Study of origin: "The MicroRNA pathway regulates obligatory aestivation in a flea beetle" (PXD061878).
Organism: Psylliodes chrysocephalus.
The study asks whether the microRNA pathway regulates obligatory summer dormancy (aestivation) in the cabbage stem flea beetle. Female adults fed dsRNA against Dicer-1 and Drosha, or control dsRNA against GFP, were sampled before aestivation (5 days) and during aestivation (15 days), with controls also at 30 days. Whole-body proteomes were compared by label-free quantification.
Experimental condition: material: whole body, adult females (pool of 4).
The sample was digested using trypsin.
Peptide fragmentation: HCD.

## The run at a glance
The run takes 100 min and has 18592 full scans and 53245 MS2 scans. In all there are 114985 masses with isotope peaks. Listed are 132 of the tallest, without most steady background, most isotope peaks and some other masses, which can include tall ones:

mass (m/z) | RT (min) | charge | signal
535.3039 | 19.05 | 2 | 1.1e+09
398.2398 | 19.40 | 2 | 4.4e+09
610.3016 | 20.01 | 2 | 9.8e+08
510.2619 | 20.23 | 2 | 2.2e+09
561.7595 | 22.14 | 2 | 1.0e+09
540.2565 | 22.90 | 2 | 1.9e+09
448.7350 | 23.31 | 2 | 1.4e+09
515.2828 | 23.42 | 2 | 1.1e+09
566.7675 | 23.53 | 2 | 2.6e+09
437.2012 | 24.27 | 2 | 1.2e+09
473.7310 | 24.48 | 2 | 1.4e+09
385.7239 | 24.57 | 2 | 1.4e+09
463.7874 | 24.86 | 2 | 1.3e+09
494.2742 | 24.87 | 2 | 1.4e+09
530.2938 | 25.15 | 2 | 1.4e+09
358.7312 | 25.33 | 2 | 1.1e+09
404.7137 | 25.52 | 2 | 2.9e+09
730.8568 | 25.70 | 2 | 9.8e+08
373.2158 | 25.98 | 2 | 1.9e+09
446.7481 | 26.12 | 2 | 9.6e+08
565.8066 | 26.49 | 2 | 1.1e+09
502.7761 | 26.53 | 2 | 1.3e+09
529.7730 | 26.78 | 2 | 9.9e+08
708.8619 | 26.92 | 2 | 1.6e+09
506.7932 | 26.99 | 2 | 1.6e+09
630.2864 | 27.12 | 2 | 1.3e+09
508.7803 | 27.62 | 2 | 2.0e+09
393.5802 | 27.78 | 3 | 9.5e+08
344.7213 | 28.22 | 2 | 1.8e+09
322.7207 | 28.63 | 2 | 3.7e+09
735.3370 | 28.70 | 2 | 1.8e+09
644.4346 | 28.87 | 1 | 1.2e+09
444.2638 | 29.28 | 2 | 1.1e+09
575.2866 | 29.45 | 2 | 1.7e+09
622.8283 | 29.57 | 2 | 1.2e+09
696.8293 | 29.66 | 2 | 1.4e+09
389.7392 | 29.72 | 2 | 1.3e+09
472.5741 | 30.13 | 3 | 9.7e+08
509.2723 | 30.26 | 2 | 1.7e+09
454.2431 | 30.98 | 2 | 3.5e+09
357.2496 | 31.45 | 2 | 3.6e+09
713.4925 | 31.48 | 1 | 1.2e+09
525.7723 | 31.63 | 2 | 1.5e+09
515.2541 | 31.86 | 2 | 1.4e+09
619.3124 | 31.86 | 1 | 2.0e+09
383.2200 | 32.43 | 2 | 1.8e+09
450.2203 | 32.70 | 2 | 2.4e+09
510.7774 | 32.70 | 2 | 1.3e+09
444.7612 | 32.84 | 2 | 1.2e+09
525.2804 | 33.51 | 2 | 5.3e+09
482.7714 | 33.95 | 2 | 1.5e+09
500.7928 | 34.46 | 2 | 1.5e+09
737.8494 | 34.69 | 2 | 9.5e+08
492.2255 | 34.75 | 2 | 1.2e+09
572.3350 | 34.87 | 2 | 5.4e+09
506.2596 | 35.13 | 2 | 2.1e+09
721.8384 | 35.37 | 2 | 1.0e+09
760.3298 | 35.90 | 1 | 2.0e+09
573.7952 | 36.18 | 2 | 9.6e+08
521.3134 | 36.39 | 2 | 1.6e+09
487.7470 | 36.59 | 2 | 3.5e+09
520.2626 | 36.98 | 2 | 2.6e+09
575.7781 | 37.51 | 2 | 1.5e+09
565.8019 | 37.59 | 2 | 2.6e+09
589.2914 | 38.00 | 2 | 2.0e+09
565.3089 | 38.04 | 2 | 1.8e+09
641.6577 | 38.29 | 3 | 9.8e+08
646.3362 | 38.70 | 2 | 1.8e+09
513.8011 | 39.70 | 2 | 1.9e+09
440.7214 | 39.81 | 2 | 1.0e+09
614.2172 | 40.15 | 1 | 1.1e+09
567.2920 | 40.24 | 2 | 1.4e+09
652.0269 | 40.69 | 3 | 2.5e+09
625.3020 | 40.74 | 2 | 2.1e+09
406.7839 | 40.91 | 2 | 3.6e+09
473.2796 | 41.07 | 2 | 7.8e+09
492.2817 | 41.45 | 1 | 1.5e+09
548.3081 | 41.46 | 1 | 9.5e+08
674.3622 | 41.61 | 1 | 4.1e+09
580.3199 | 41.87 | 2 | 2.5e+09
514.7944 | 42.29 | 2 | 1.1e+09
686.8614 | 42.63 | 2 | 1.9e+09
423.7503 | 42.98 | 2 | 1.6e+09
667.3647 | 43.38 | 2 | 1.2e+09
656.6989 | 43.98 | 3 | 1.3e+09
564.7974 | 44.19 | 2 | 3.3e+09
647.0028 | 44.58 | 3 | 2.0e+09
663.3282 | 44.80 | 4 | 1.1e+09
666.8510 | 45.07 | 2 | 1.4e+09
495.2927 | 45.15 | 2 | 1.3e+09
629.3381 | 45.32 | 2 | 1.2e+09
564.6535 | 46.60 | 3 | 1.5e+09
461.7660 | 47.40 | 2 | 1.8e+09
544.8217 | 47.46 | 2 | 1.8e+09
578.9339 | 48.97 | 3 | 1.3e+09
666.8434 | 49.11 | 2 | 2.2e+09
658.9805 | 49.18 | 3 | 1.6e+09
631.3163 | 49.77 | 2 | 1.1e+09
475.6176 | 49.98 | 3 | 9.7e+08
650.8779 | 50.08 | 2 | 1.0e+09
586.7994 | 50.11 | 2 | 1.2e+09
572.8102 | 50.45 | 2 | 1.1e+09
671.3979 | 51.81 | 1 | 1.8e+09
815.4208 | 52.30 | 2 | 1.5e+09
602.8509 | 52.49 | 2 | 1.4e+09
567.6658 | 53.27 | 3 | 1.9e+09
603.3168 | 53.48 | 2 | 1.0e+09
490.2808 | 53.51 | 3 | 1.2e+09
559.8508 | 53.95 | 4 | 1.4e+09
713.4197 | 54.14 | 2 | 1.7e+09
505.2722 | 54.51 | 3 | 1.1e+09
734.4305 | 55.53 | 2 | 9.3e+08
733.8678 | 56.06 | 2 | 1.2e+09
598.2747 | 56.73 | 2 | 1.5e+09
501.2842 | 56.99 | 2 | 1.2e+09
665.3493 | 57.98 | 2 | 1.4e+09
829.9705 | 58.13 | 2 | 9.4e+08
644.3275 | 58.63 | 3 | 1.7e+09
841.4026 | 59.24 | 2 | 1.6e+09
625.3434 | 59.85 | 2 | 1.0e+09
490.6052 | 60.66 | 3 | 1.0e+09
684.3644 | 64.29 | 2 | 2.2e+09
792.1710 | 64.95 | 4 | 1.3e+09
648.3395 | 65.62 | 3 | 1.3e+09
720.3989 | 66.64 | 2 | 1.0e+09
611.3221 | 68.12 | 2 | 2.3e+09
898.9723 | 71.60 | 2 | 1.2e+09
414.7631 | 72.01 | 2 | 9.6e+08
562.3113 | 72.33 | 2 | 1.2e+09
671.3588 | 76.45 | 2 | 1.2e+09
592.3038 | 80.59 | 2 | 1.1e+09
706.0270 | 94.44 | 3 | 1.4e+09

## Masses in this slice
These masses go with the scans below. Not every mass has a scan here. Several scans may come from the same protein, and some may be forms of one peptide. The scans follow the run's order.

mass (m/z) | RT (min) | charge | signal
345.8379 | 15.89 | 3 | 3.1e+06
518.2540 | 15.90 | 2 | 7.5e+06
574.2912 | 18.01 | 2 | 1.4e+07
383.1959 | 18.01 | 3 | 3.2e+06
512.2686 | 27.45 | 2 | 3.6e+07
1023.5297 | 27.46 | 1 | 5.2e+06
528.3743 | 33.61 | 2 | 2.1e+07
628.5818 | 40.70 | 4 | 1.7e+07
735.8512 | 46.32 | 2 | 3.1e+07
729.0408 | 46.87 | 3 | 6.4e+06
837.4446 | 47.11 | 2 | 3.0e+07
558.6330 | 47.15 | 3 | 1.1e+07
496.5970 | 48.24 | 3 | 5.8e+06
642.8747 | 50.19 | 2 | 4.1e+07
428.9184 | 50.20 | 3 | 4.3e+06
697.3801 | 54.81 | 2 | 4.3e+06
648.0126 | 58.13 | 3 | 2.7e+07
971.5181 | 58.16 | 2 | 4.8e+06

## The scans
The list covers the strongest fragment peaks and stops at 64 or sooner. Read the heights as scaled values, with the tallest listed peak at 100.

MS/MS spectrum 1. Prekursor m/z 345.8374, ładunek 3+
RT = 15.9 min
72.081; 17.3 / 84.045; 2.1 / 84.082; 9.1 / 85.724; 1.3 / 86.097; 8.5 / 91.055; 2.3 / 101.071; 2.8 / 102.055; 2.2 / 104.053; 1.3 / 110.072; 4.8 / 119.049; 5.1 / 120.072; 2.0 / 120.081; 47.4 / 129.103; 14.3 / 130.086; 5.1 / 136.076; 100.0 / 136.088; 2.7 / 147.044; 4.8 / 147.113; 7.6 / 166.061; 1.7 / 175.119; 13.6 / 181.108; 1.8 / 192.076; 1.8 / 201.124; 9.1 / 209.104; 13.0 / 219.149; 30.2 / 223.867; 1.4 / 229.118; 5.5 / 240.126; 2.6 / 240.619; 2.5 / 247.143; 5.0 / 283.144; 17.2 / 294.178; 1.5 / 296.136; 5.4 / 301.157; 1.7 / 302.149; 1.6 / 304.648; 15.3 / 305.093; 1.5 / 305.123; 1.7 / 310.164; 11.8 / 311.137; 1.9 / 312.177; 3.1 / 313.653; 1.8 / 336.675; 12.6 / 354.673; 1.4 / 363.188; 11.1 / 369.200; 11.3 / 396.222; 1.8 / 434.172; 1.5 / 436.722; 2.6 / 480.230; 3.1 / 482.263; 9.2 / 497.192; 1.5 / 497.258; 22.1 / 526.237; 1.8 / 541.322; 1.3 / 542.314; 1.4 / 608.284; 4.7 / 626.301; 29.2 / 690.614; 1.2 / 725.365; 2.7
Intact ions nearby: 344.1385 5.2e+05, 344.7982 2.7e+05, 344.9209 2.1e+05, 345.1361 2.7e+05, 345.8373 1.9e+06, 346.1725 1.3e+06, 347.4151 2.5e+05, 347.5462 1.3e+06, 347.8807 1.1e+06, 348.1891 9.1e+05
Putative IDs:
- YFVEQGHR, secure, 99%
Source protein: Aspartate aminotransferase (PSYICH_LOCUS13423, A0A9P0D3T5)
Peak annotations: 175.119 is y1, 312.177 is y2, 369.200 is y3, 497.258 is y4, 626.301 is y5, 313.653 is y5++, 725.365 is y6, 363.188 is y6++, 436.722 is y7++, 311.137 is b2, 480.230 is y4-NH3, 240.619 is y4-NH3++, 608.284 is y5-H2O, 304.648 is y5-H2O++, 354.673 is y6-NH3++, 283.144 is a2, 201.124 is int(VE-CO), 219.149 is int(FV-CO), 229.118 is int(VE), 247.143 is int(FV), 72.081 is imm V, 84.045 is imm E-H2O, 101.071 is imm Q, 102.055 is imm E, 110.072 is imm H, 120.081 is imm F, 136.076 is imm Y

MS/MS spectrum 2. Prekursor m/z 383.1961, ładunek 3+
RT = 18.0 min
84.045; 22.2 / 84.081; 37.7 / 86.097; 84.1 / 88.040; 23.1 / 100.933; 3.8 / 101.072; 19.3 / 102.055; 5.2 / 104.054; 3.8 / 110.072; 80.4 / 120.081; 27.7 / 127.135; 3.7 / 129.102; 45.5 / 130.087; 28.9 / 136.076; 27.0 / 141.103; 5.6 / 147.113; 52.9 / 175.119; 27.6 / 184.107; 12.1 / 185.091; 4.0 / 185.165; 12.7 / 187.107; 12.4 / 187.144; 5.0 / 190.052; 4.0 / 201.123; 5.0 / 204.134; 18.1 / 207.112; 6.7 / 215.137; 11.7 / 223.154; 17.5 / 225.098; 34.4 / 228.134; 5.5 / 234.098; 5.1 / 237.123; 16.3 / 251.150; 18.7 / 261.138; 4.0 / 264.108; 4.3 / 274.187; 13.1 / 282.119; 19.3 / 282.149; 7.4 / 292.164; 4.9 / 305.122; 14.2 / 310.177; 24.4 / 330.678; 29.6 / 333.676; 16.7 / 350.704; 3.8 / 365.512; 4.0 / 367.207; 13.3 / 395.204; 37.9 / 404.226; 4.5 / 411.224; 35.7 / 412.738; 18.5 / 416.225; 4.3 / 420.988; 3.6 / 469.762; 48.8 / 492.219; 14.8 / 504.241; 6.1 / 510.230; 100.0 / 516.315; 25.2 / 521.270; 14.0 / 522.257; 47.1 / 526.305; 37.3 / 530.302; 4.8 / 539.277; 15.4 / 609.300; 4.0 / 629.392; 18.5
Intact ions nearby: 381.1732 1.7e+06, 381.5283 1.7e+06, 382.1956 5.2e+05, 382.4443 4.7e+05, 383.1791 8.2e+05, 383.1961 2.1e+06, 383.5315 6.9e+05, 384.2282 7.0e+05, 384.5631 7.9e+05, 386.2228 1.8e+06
Putative IDs:
- HSGLDVQTYK, secure, 99%
Source protein: Aspartate aminotransferase (PSYICH_LOCUS13423, A0A9P0D3T5)
Peak annotations: 147.113 is y1, 310.177 is y2, 411.224 is y3, 539.277 is y4, 225.098 is b2, 282.119 is b3, 395.204 is b4, 510.230 is b5, 609.300 is b6, 129.102 is y1-H2O, 130.087 is y1-NH3, 292.164 is y2-H2O, 521.270 is y4-H2O, 522.257 is y4-NH3, 261.138 is y4-H2O++, 264.108 is b3-H2O, 492.219 is b5-H2O, 367.207 is a4, 228.134 is int(VQ), 84.045 is imm Q-NH3, 84.081 is imm K-NH3, 86.097 is imm L/I, 88.040 is imm D, 101.072 is imm Q, 110.072 is imm H, 136.076 is imm Y

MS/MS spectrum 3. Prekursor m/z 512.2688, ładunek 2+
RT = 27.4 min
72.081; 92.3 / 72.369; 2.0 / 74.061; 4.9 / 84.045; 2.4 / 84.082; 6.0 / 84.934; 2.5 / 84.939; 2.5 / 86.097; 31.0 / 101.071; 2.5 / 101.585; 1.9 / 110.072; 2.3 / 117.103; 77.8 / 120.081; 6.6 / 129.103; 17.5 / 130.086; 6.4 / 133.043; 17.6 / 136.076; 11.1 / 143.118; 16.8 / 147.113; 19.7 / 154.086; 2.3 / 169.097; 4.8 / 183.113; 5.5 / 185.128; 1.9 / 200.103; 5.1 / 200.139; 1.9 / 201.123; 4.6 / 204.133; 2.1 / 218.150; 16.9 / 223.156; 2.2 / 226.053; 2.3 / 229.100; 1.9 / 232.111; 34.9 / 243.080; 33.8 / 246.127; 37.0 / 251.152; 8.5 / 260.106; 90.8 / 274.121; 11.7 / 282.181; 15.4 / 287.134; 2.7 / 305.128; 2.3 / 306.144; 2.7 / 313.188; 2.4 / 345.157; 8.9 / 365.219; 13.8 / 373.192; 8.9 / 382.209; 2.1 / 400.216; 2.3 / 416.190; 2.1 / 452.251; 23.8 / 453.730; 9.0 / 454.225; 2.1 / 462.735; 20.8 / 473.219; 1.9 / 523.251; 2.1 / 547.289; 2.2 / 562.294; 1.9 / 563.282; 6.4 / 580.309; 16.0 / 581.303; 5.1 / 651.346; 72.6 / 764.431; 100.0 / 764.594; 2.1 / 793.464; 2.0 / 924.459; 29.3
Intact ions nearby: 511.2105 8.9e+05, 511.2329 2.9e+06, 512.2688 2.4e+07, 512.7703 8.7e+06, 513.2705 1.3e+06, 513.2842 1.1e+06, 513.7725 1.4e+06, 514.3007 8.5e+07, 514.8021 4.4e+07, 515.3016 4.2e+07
Putative IDs:
- VC[Carbamidomethyl]LAQSFAK, secure, 99%
Source protein: Aspartate aminotransferase (PSYICH_LOCUS13423, A0A9P0D3T5)
Peak annotations: 147.113 is y1, 218.150 is y2, 365.219 is y3, 452.251 is y4, 580.309 is y5, 651.346 is y6, 764.431 is y7, 924.459 is y8, 462.735 is y8++, 260.106 is b2, 373.192 is b3, 129.103 is y1-H2O, 130.086 is y1-NH3, 200.139 is y2-H2O, 201.123 is y2-NH3, 562.294 is y5-H2O, 563.282 is y5-NH3, 453.730 is y8-H2O++, 454.225 is y8-NH3++, 232.111 is a2, 185.128 is int(LA), 200.103 is int(AQ), 246.127 is int(C[Carbamidomethyl]L-CO), 274.121 is int(C[Carbamidomethyl]L), 287.134 is int(AQS), 306.144 is int(SFA), 313.188 is int(LAQ), 345.157 is int(C[Carbamidomethyl]LA), 473.219 is int(C[Carbamidomethyl]LAQ), 72.081 is imm V, 84.045 is imm Q-NH3, 84.082 is imm K-NH3, 86.097 is imm L/I, 101.071 is imm Q, 120.081 is imm F, 133.043 is imm C(cam)

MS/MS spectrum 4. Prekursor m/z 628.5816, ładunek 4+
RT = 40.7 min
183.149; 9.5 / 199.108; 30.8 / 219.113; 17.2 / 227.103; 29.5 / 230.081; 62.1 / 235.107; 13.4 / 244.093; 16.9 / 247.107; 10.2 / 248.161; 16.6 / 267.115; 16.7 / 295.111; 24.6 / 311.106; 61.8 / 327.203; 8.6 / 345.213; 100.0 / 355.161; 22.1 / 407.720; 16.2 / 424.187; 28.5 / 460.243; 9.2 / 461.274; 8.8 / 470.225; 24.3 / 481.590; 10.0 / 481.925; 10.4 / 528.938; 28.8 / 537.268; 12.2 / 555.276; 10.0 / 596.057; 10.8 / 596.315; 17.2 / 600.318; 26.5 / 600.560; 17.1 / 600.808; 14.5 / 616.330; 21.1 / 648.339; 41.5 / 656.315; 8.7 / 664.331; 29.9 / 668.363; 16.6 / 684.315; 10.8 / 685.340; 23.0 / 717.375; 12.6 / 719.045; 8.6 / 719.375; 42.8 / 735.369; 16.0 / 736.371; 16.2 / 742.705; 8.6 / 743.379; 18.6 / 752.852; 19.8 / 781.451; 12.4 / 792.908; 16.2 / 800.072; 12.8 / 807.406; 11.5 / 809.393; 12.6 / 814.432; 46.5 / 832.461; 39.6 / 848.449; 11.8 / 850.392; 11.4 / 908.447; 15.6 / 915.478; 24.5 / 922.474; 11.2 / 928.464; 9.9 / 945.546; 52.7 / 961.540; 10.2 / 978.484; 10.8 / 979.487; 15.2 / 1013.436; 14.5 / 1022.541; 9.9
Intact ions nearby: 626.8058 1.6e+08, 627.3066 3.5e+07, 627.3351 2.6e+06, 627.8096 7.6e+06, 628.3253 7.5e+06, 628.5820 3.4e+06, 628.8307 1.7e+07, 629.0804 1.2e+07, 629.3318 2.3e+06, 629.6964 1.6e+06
Putative IDs:
- IPEQSIILLHAC[Carbamidomethyl]AHNPTGVDPTK, secure, 99%
Source protein: Aspartate aminotransferase (PSYICH_LOCUS13423, A0A9P0D3T5)
Peak annotations: 248.161 is y2, 345.213 is y3, 460.243 is y4, 616.330 is y6, 717.375 is y7, 814.432 is y8, 407.720 is y8++, 928.464 is y9, 684.315 is y13++, 752.852 is y14++, 809.393 is y15++, 922.474 is y17++, 1022.541 is y19++, 800.072 is y22+++, 555.276 is b5, 668.363 is b6, 781.451 is b7, 327.203 is y3-H2O, 537.268 is b5-H2O, 183.149 is a2, 355.161 is int(PEQ), 470.225 is int(PTGVD)
Probably co-isolated: YMILAPATM[Oxidation]TK/2 at m/z 628.32, with 295.111 is b2, 664.331 is y6, 735.369 is y7, 848.449 is y8, 961.540 is y9

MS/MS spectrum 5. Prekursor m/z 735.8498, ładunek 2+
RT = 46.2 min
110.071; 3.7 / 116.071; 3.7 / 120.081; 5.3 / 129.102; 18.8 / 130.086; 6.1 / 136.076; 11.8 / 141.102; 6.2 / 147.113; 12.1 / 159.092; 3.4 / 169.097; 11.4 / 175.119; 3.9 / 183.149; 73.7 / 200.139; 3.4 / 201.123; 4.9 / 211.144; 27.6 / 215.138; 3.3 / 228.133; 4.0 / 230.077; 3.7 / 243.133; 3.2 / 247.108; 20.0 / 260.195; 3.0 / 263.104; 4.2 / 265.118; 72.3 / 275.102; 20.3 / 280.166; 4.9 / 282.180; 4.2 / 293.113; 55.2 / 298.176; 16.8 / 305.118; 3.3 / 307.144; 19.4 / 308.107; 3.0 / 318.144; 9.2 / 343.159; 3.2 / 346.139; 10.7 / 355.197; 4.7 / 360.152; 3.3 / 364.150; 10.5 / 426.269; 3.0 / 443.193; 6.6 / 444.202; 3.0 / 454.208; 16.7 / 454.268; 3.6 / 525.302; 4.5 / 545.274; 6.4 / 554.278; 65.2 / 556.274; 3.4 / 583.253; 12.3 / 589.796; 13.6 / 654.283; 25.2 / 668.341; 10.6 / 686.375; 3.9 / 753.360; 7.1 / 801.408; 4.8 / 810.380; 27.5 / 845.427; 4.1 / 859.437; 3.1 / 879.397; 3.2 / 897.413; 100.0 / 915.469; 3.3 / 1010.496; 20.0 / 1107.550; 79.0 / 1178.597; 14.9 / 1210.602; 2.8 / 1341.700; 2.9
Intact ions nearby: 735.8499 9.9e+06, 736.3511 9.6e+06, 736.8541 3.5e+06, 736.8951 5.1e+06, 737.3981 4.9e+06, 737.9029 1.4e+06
Putative IDs:
- EYAPISGVAEFC[Carbamidomethyl]K, secure, 99%
Source protein: Aspartate aminotransferase (PSYICH_LOCUS13423, A0A9P0D3T5)
Peak annotations: 147.113 is y1, 307.144 is y2, 454.208 is y3, 583.253 is y4, 753.360 is y6, 810.380 is y7, 897.413 is y8, 1010.496 is y9, 1107.550 is y10, 554.278 is y10++, 589.796 is y11++, 293.113 is b2, 364.150 is b3, 129.102 is y1-H2O, 130.086 is y1-NH3, 879.397 is y8-H2O, 545.274 is y10-H2O++, 275.102 is b2-H2O, 346.139 is b3-H2O, 443.193 is b4-H2O, 556.274 is b5-H2O, 265.118 is a2, 141.102 is int(AP-CO), 169.097 is int(AP), 183.149 is int(PI-CO), 201.123 is int(IS), 211.144 is int(PI), 228.133 is int(GVA), 280.166 is int(PIS-H2O), 282.180 is int(API), 298.176 is int(PIS), 308.107 is int(FC[Carbamidomethyl]), 355.197 is int(PISG), 454.268 is int(PISGV), 525.302 is int(PISGVA), 120.081 is imm F, 136.076 is imm Y

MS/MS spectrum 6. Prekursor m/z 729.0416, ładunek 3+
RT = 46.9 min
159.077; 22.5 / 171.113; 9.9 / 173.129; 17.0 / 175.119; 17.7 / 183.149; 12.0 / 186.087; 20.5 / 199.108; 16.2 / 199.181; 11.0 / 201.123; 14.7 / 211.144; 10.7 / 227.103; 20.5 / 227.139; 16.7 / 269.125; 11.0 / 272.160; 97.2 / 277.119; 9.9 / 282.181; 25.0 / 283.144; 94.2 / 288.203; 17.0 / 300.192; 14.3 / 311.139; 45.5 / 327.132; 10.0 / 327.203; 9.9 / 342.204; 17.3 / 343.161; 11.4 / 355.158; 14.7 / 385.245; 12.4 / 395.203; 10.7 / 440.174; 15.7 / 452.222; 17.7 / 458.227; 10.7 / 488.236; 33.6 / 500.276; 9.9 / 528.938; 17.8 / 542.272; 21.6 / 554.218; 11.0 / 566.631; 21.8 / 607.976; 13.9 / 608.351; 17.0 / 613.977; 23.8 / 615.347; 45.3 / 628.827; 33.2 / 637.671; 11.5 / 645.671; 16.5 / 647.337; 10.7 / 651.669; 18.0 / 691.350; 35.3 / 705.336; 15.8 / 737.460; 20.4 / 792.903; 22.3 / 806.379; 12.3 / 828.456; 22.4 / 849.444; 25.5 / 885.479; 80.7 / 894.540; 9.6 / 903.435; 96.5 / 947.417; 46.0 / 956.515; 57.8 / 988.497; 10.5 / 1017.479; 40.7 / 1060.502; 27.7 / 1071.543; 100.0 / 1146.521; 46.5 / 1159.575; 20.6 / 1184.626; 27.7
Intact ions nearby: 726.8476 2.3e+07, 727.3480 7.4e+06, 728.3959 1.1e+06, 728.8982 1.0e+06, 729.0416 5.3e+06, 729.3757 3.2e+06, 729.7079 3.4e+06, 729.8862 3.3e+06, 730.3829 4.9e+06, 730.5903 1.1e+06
Putative IDs:
- IPEQSIILLHAC[Carbamidomethyl]AHNPTGVD, uncertain, 60%
- none of these, uncertain, 40%
Source protein: Aspartate aminotransferase (PSYICH_LOCUS13423, A0A9P0D3T5), if the peptide is right
Peak annotations: 488.236 is y5, 691.350 is y19+++, 211.144 is b2, 849.444 is b15++, 183.149 is a2

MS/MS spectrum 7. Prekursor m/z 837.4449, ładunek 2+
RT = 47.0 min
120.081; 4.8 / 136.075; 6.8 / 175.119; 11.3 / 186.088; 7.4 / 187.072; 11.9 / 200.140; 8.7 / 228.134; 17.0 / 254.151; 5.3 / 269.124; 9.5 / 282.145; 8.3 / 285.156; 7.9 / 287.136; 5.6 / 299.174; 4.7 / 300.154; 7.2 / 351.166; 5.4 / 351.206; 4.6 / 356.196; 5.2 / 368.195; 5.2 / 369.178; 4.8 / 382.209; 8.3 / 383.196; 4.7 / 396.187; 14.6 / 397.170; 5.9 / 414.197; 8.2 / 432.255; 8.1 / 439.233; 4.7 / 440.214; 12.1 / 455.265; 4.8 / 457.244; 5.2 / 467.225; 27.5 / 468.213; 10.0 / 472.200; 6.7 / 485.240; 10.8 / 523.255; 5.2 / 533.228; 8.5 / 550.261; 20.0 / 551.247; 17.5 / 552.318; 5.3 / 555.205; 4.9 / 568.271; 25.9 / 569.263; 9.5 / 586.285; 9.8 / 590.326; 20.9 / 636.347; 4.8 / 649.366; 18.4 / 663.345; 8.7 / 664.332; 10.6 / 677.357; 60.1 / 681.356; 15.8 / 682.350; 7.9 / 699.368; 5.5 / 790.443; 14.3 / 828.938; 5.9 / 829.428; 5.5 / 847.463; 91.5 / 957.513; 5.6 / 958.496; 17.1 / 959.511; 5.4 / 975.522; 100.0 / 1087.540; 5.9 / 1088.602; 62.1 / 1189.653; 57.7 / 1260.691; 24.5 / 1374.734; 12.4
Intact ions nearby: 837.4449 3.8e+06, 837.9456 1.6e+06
Putative IDs:
- EGLNATIQGISGTGSLR, secure, 99%
Source protein: Aspartate aminotransferase (PSYICH_LOCUS13423, A0A9P0D3T5)
Peak annotations: 175.119 is y1, 432.255 is y4, 590.326 is y6, 677.357 is y7, 790.443 is y8, 847.463 is y9, 975.522 is y10, 1088.602 is y11, 1189.653 is y12, 1260.691 is y13, 1374.734 is y14, 187.072 is b2, 300.154 is b3, 414.197 is b4, 485.240 is b5, 586.285 is b6, 699.368 is b7, 957.513 is y10-H2O, 958.496 is y10-NH3, 282.145 is b3-H2O, 396.187 is b4-H2O, 397.170 is b4-NH3, 467.225 is b5-H2O, 468.213 is b5-NH3, 568.271 is b6-H2O, 681.356 is b7-H2O, 828.938 is parent-NH3++, 186.088 is int(NA), 200.140 is int(LN-CO), 228.134 is int(LN), 269.124 is int(NAT-H2O), 285.156 is int(GLN), 287.136 is int(NAT), 299.174 is int(LNA), 356.196 is int(GLNA)

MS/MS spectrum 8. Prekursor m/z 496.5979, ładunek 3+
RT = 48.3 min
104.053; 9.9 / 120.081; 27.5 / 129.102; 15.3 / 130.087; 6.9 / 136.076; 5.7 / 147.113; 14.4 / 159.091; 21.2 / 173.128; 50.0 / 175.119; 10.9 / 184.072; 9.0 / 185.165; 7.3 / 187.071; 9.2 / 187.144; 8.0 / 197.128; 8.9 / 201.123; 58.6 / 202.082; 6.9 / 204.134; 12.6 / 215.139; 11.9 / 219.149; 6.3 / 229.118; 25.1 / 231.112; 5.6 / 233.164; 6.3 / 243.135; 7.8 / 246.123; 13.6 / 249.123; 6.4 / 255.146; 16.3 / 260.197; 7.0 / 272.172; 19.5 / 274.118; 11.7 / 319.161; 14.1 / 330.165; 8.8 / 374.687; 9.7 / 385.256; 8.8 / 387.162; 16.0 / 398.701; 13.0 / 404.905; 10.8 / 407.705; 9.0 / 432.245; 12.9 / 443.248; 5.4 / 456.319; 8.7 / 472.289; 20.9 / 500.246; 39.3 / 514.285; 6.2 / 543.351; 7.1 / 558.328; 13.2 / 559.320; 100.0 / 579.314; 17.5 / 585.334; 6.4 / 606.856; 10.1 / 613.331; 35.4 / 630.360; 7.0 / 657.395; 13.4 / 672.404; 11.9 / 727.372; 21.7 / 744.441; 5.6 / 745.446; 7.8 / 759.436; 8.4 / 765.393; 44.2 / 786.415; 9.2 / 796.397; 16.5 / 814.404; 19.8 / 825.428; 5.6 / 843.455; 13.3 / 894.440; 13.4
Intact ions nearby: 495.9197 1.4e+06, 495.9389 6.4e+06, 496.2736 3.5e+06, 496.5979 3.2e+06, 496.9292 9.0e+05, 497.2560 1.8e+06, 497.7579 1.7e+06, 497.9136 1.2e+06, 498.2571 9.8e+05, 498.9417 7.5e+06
Putative IDs:
- SIELAMGENSPVLK, secure, 99%
Source protein: Aspartate aminotransferase (PSYICH_LOCUS13423, A0A9P0D3T5)
Peak annotations: 147.113 is y1, 260.197 is y2, 456.319 is y4, 543.351 is y5, 657.395 is y6, 843.455 is y8, 201.123 is b2, 330.165 is b3, 443.248 is b4, 514.285 is b5, 129.102 is y1-H2O, 130.087 is y1-NH3, 173.128 is a2, 104.053 is imm M
Probably co-isolated: RDDLLNSLSSIPR/3 at m/z 495.94, with 175.119 is y1, 272.172 is y2, 385.256 is y3, 387.162 is b3, 472.289 is y4, 500.246 is b4, 559.320 is y5, 613.331 is b5, 672.404 is y6, 727.372 is b6, 759.436 is y7, 814.404 is b7

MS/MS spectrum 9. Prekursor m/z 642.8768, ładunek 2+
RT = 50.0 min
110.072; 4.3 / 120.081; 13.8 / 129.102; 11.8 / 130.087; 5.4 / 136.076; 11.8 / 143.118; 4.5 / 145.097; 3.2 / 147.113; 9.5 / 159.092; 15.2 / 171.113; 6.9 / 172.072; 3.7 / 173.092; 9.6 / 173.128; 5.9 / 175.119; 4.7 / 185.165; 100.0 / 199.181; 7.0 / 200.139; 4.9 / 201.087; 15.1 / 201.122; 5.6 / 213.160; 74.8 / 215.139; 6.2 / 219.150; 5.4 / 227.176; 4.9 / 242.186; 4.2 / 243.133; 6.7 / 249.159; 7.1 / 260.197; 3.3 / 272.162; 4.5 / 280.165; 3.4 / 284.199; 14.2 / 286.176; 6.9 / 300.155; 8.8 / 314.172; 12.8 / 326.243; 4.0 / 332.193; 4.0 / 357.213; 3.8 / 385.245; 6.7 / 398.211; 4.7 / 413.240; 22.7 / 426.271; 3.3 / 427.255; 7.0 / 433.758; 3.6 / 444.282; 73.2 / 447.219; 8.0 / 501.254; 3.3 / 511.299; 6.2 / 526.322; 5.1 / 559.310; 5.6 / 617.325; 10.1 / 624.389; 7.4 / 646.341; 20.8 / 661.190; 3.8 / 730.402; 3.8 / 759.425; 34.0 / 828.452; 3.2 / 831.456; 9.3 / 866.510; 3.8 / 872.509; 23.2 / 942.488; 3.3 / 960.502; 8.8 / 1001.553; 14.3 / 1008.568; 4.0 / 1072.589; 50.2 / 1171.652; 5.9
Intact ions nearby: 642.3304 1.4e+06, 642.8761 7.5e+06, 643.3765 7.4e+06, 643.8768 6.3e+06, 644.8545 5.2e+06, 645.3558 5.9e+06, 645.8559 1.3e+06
Putative IDs:
- IVAEILSDPSLK, secure, 99%
Source protein: Aspartate aminotransferase (PSYICH_LOCUS13423, A0A9P0D3T5)
Peak annotations: 147.113 is y1, 260.197 is y2, 444.282 is y4, 559.310 is y5, 646.341 is y6, 759.425 is y7, 872.509 is y8, 1001.553 is y9, 1072.589 is y10, 1171.652 is y11, 213.160 is b2, 284.199 is b3, 413.240 is b4, 526.322 is b5, 129.102 is y1-H2O, 130.087 is y1-NH3, 242.186 is y2-H2O, 426.271 is y4-H2O, 427.255 is y4-NH3, 185.165 is a2, 385.245 is a4, 143.118 is int(VA-CO), 171.113 is int(VA), 173.092 is int(AE-CO), 173.128 is int(LS-CO), 199.181 is int(IL-CO), 201.087 is int(AE), 201.122 is int(LS), 215.139 is int(EI-CO), 227.176 is int(IL), 243.133 is int(EI), 300.155 is int(VAE), 314.172 is int(AEI)

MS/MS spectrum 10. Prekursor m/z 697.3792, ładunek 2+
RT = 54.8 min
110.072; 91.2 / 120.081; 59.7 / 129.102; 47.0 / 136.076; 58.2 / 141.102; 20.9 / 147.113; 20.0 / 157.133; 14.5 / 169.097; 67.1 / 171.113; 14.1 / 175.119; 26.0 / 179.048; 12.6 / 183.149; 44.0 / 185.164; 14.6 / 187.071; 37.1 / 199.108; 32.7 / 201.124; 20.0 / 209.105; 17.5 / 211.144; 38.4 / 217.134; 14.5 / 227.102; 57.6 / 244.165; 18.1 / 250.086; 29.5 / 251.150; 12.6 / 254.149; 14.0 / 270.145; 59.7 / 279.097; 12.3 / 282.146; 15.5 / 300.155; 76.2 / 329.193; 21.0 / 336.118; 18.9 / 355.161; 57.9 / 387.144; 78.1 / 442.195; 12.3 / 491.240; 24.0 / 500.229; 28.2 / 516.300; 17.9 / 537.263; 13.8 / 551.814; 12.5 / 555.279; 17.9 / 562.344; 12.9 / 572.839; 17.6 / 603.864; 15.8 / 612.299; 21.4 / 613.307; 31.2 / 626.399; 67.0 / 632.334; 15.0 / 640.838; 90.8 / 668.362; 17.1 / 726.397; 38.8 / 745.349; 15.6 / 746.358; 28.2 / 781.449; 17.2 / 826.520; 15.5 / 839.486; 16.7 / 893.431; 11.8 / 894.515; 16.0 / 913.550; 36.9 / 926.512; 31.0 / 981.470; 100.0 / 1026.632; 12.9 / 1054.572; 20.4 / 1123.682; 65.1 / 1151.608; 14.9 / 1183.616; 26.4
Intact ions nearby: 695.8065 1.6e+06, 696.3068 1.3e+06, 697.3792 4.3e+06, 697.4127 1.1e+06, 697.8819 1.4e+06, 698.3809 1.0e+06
Compared with scan 4, this peptide measures about 1117.55 Da lighter. Recurring here: scan 4's b5, b6 and b7.
Putative IDs:
- IPEQSIILLHAC[Carbamidomethyl], secure, 99%
Source protein: Aspartate aminotransferase (PSYICH_LOCUS13423, A0A9P0D3T5)
Peak annotations: 179.048 is y1, 250.086 is y2, 387.144 is y3, 500.229 is y4, 613.307 is y5, 726.397 is y6, 839.486 is y7, 926.512 is y8, 1054.572 is y9, 1183.616 is y10, 640.838 is y11++, 211.144 is b2, 555.279 is b5, 668.362 is b6, 781.449 is b7, 572.839 is b10++, 537.263 is b5-H2O, 183.149 is a2, 355.161 is int(PEQ), 442.195 is int(PEQS), 110.072 is imm H

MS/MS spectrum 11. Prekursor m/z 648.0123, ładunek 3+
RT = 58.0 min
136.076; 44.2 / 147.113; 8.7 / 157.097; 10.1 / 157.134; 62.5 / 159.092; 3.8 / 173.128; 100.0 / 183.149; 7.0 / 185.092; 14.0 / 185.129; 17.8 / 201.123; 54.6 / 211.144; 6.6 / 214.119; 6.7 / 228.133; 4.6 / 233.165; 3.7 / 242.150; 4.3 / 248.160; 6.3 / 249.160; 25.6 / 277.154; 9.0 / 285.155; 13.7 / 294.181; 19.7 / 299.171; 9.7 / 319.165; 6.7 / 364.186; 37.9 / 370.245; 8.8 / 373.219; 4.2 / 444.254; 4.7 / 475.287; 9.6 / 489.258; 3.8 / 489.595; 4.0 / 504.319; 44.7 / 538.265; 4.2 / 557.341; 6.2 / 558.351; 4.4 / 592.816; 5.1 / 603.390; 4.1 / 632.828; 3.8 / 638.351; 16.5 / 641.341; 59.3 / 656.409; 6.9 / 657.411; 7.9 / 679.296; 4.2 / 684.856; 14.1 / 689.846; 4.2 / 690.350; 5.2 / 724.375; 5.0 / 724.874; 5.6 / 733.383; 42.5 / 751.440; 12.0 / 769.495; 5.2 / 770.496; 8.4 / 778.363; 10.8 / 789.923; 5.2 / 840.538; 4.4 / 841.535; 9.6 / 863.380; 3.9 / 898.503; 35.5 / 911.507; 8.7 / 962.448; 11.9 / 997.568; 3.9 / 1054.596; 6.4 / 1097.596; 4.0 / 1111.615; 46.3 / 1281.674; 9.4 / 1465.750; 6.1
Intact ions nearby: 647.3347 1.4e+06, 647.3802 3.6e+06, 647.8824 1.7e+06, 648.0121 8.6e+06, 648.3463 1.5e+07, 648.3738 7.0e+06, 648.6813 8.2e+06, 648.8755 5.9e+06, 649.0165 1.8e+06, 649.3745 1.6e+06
Putative IDs:
- TVYLPSPSWGNHVPIFK, secure, 99%
Source protein: Aspartate aminotransferase (PSYICH_LOCUS13423, A0A9P0D3T5)
Peak annotations: 147.113 is y1, 294.181 is y2, 504.319 is y4, 603.390 is y5, 911.507 is y8, 1097.596 is y9, 592.816 is y10++, 1281.674 is y11, 641.341 is y11++, 684.856 is y12++, 1465.750 is y13, 733.383 is y13++, 789.923 is y14++, 201.123 is b2, 364.186 is b3, 277.154 is y2-NH3, 632.828 is y11-NH3++, 724.375 is y13-H2O++, 724.874 is y13-NH3++, 173.128 is a2, 157.097 is int(PS-CO), 183.149 is int(LP-CO), 185.092 is int(PS), 211.144 is int(LP), 679.296 is int(PSWGNH), 136.076 is imm Y, 159.092 is imm W
Probably co-isolated: AIGGVFLYNITK/2 at m/z 648.37, with 185.129 is b2, 242.150 is b3, 248.160 is y2, 299.171 is b4, 475.287 is y4, 638.351 is y5, 898.503 is y7, 997.568 is y8, 1054.596 is y9, 1111.615 is y10

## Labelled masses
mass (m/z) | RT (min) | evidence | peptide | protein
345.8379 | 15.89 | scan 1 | YFVEQGHR | Aspartate aminotransferase (A0A9P0D3T5)
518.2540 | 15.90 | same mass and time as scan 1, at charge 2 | YFVEQGHR | Aspartate aminotransferase (A0A9P0D3T5)
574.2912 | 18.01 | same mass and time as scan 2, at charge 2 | HSGLDVQTYK | Aspartate aminotransferase (A0A9P0D3T5)
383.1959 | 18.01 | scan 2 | HSGLDVQTYK | Aspartate aminotransferase (A0A9P0D3T5)
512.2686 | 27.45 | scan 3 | VC[Carbamidomethyl]LAQSFAK | Aspartate aminotransferase (A0A9P0D3T5)
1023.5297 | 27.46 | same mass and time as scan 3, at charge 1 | VC[Carbamidomethyl]LAQSFAK | Aspartate aminotransferase (A0A9P0D3T5)
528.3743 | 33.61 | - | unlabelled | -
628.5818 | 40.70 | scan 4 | IPEQSIILLHAC[Carbamidomethyl]AHNPTGVDPTK | Aspartate aminotransferase (A0A9P0D3T5)
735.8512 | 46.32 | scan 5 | EYAPISGVAEFC[Carbamidomethyl]K | Aspartate aminotransferase (A0A9P0D3T5)
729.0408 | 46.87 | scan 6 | IPEQSIILLHAC[Carbamidomethyl]AHNPTGVD (uncertain) | Aspartate aminotransferase (A0A9P0D3T5), if the peptide is right
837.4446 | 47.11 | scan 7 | EGLNATIQGISGTGSLR | Aspartate aminotransferase (A0A9P0D3T5)
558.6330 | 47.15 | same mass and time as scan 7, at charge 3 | EGLNATIQGISGTGSLR | Aspartate aminotransferase (A0A9P0D3T5)
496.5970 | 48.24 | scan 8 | SIELAMGENSPVLK | Aspartate aminotransferase (A0A9P0D3T5)
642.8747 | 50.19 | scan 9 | IVAEILSDPSLK | Aspartate aminotransferase (A0A9P0D3T5)
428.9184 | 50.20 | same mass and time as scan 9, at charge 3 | IVAEILSDPSLK | Aspartate aminotransferase (A0A9P0D3T5)
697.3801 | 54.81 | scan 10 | IPEQSIILLHAC[Carbamidomethyl] | Aspartate aminotransferase (A0A9P0D3T5)
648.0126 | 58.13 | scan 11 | TVYLPSPSWGNHVPIFK | Aspartate aminotransferase (A0A9P0D3T5)
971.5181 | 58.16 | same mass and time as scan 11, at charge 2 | TVYLPSPSWGNHVPIFK | Aspartate aminotransferase (A0A9P0D3T5)

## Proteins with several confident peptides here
- Scans 1, 2, 3, 4, 5, 7, 8, 9, 10 and 11: 10 peptides of Aspartate aminotransferase (PSYICH_LOCUS13423, A0A9P0D3T5). These scans cover residues 89-101, 103-133, 148-174, 195-217, 257-273 and 320-331 of its 424 residues. Scan 6 may belong here too.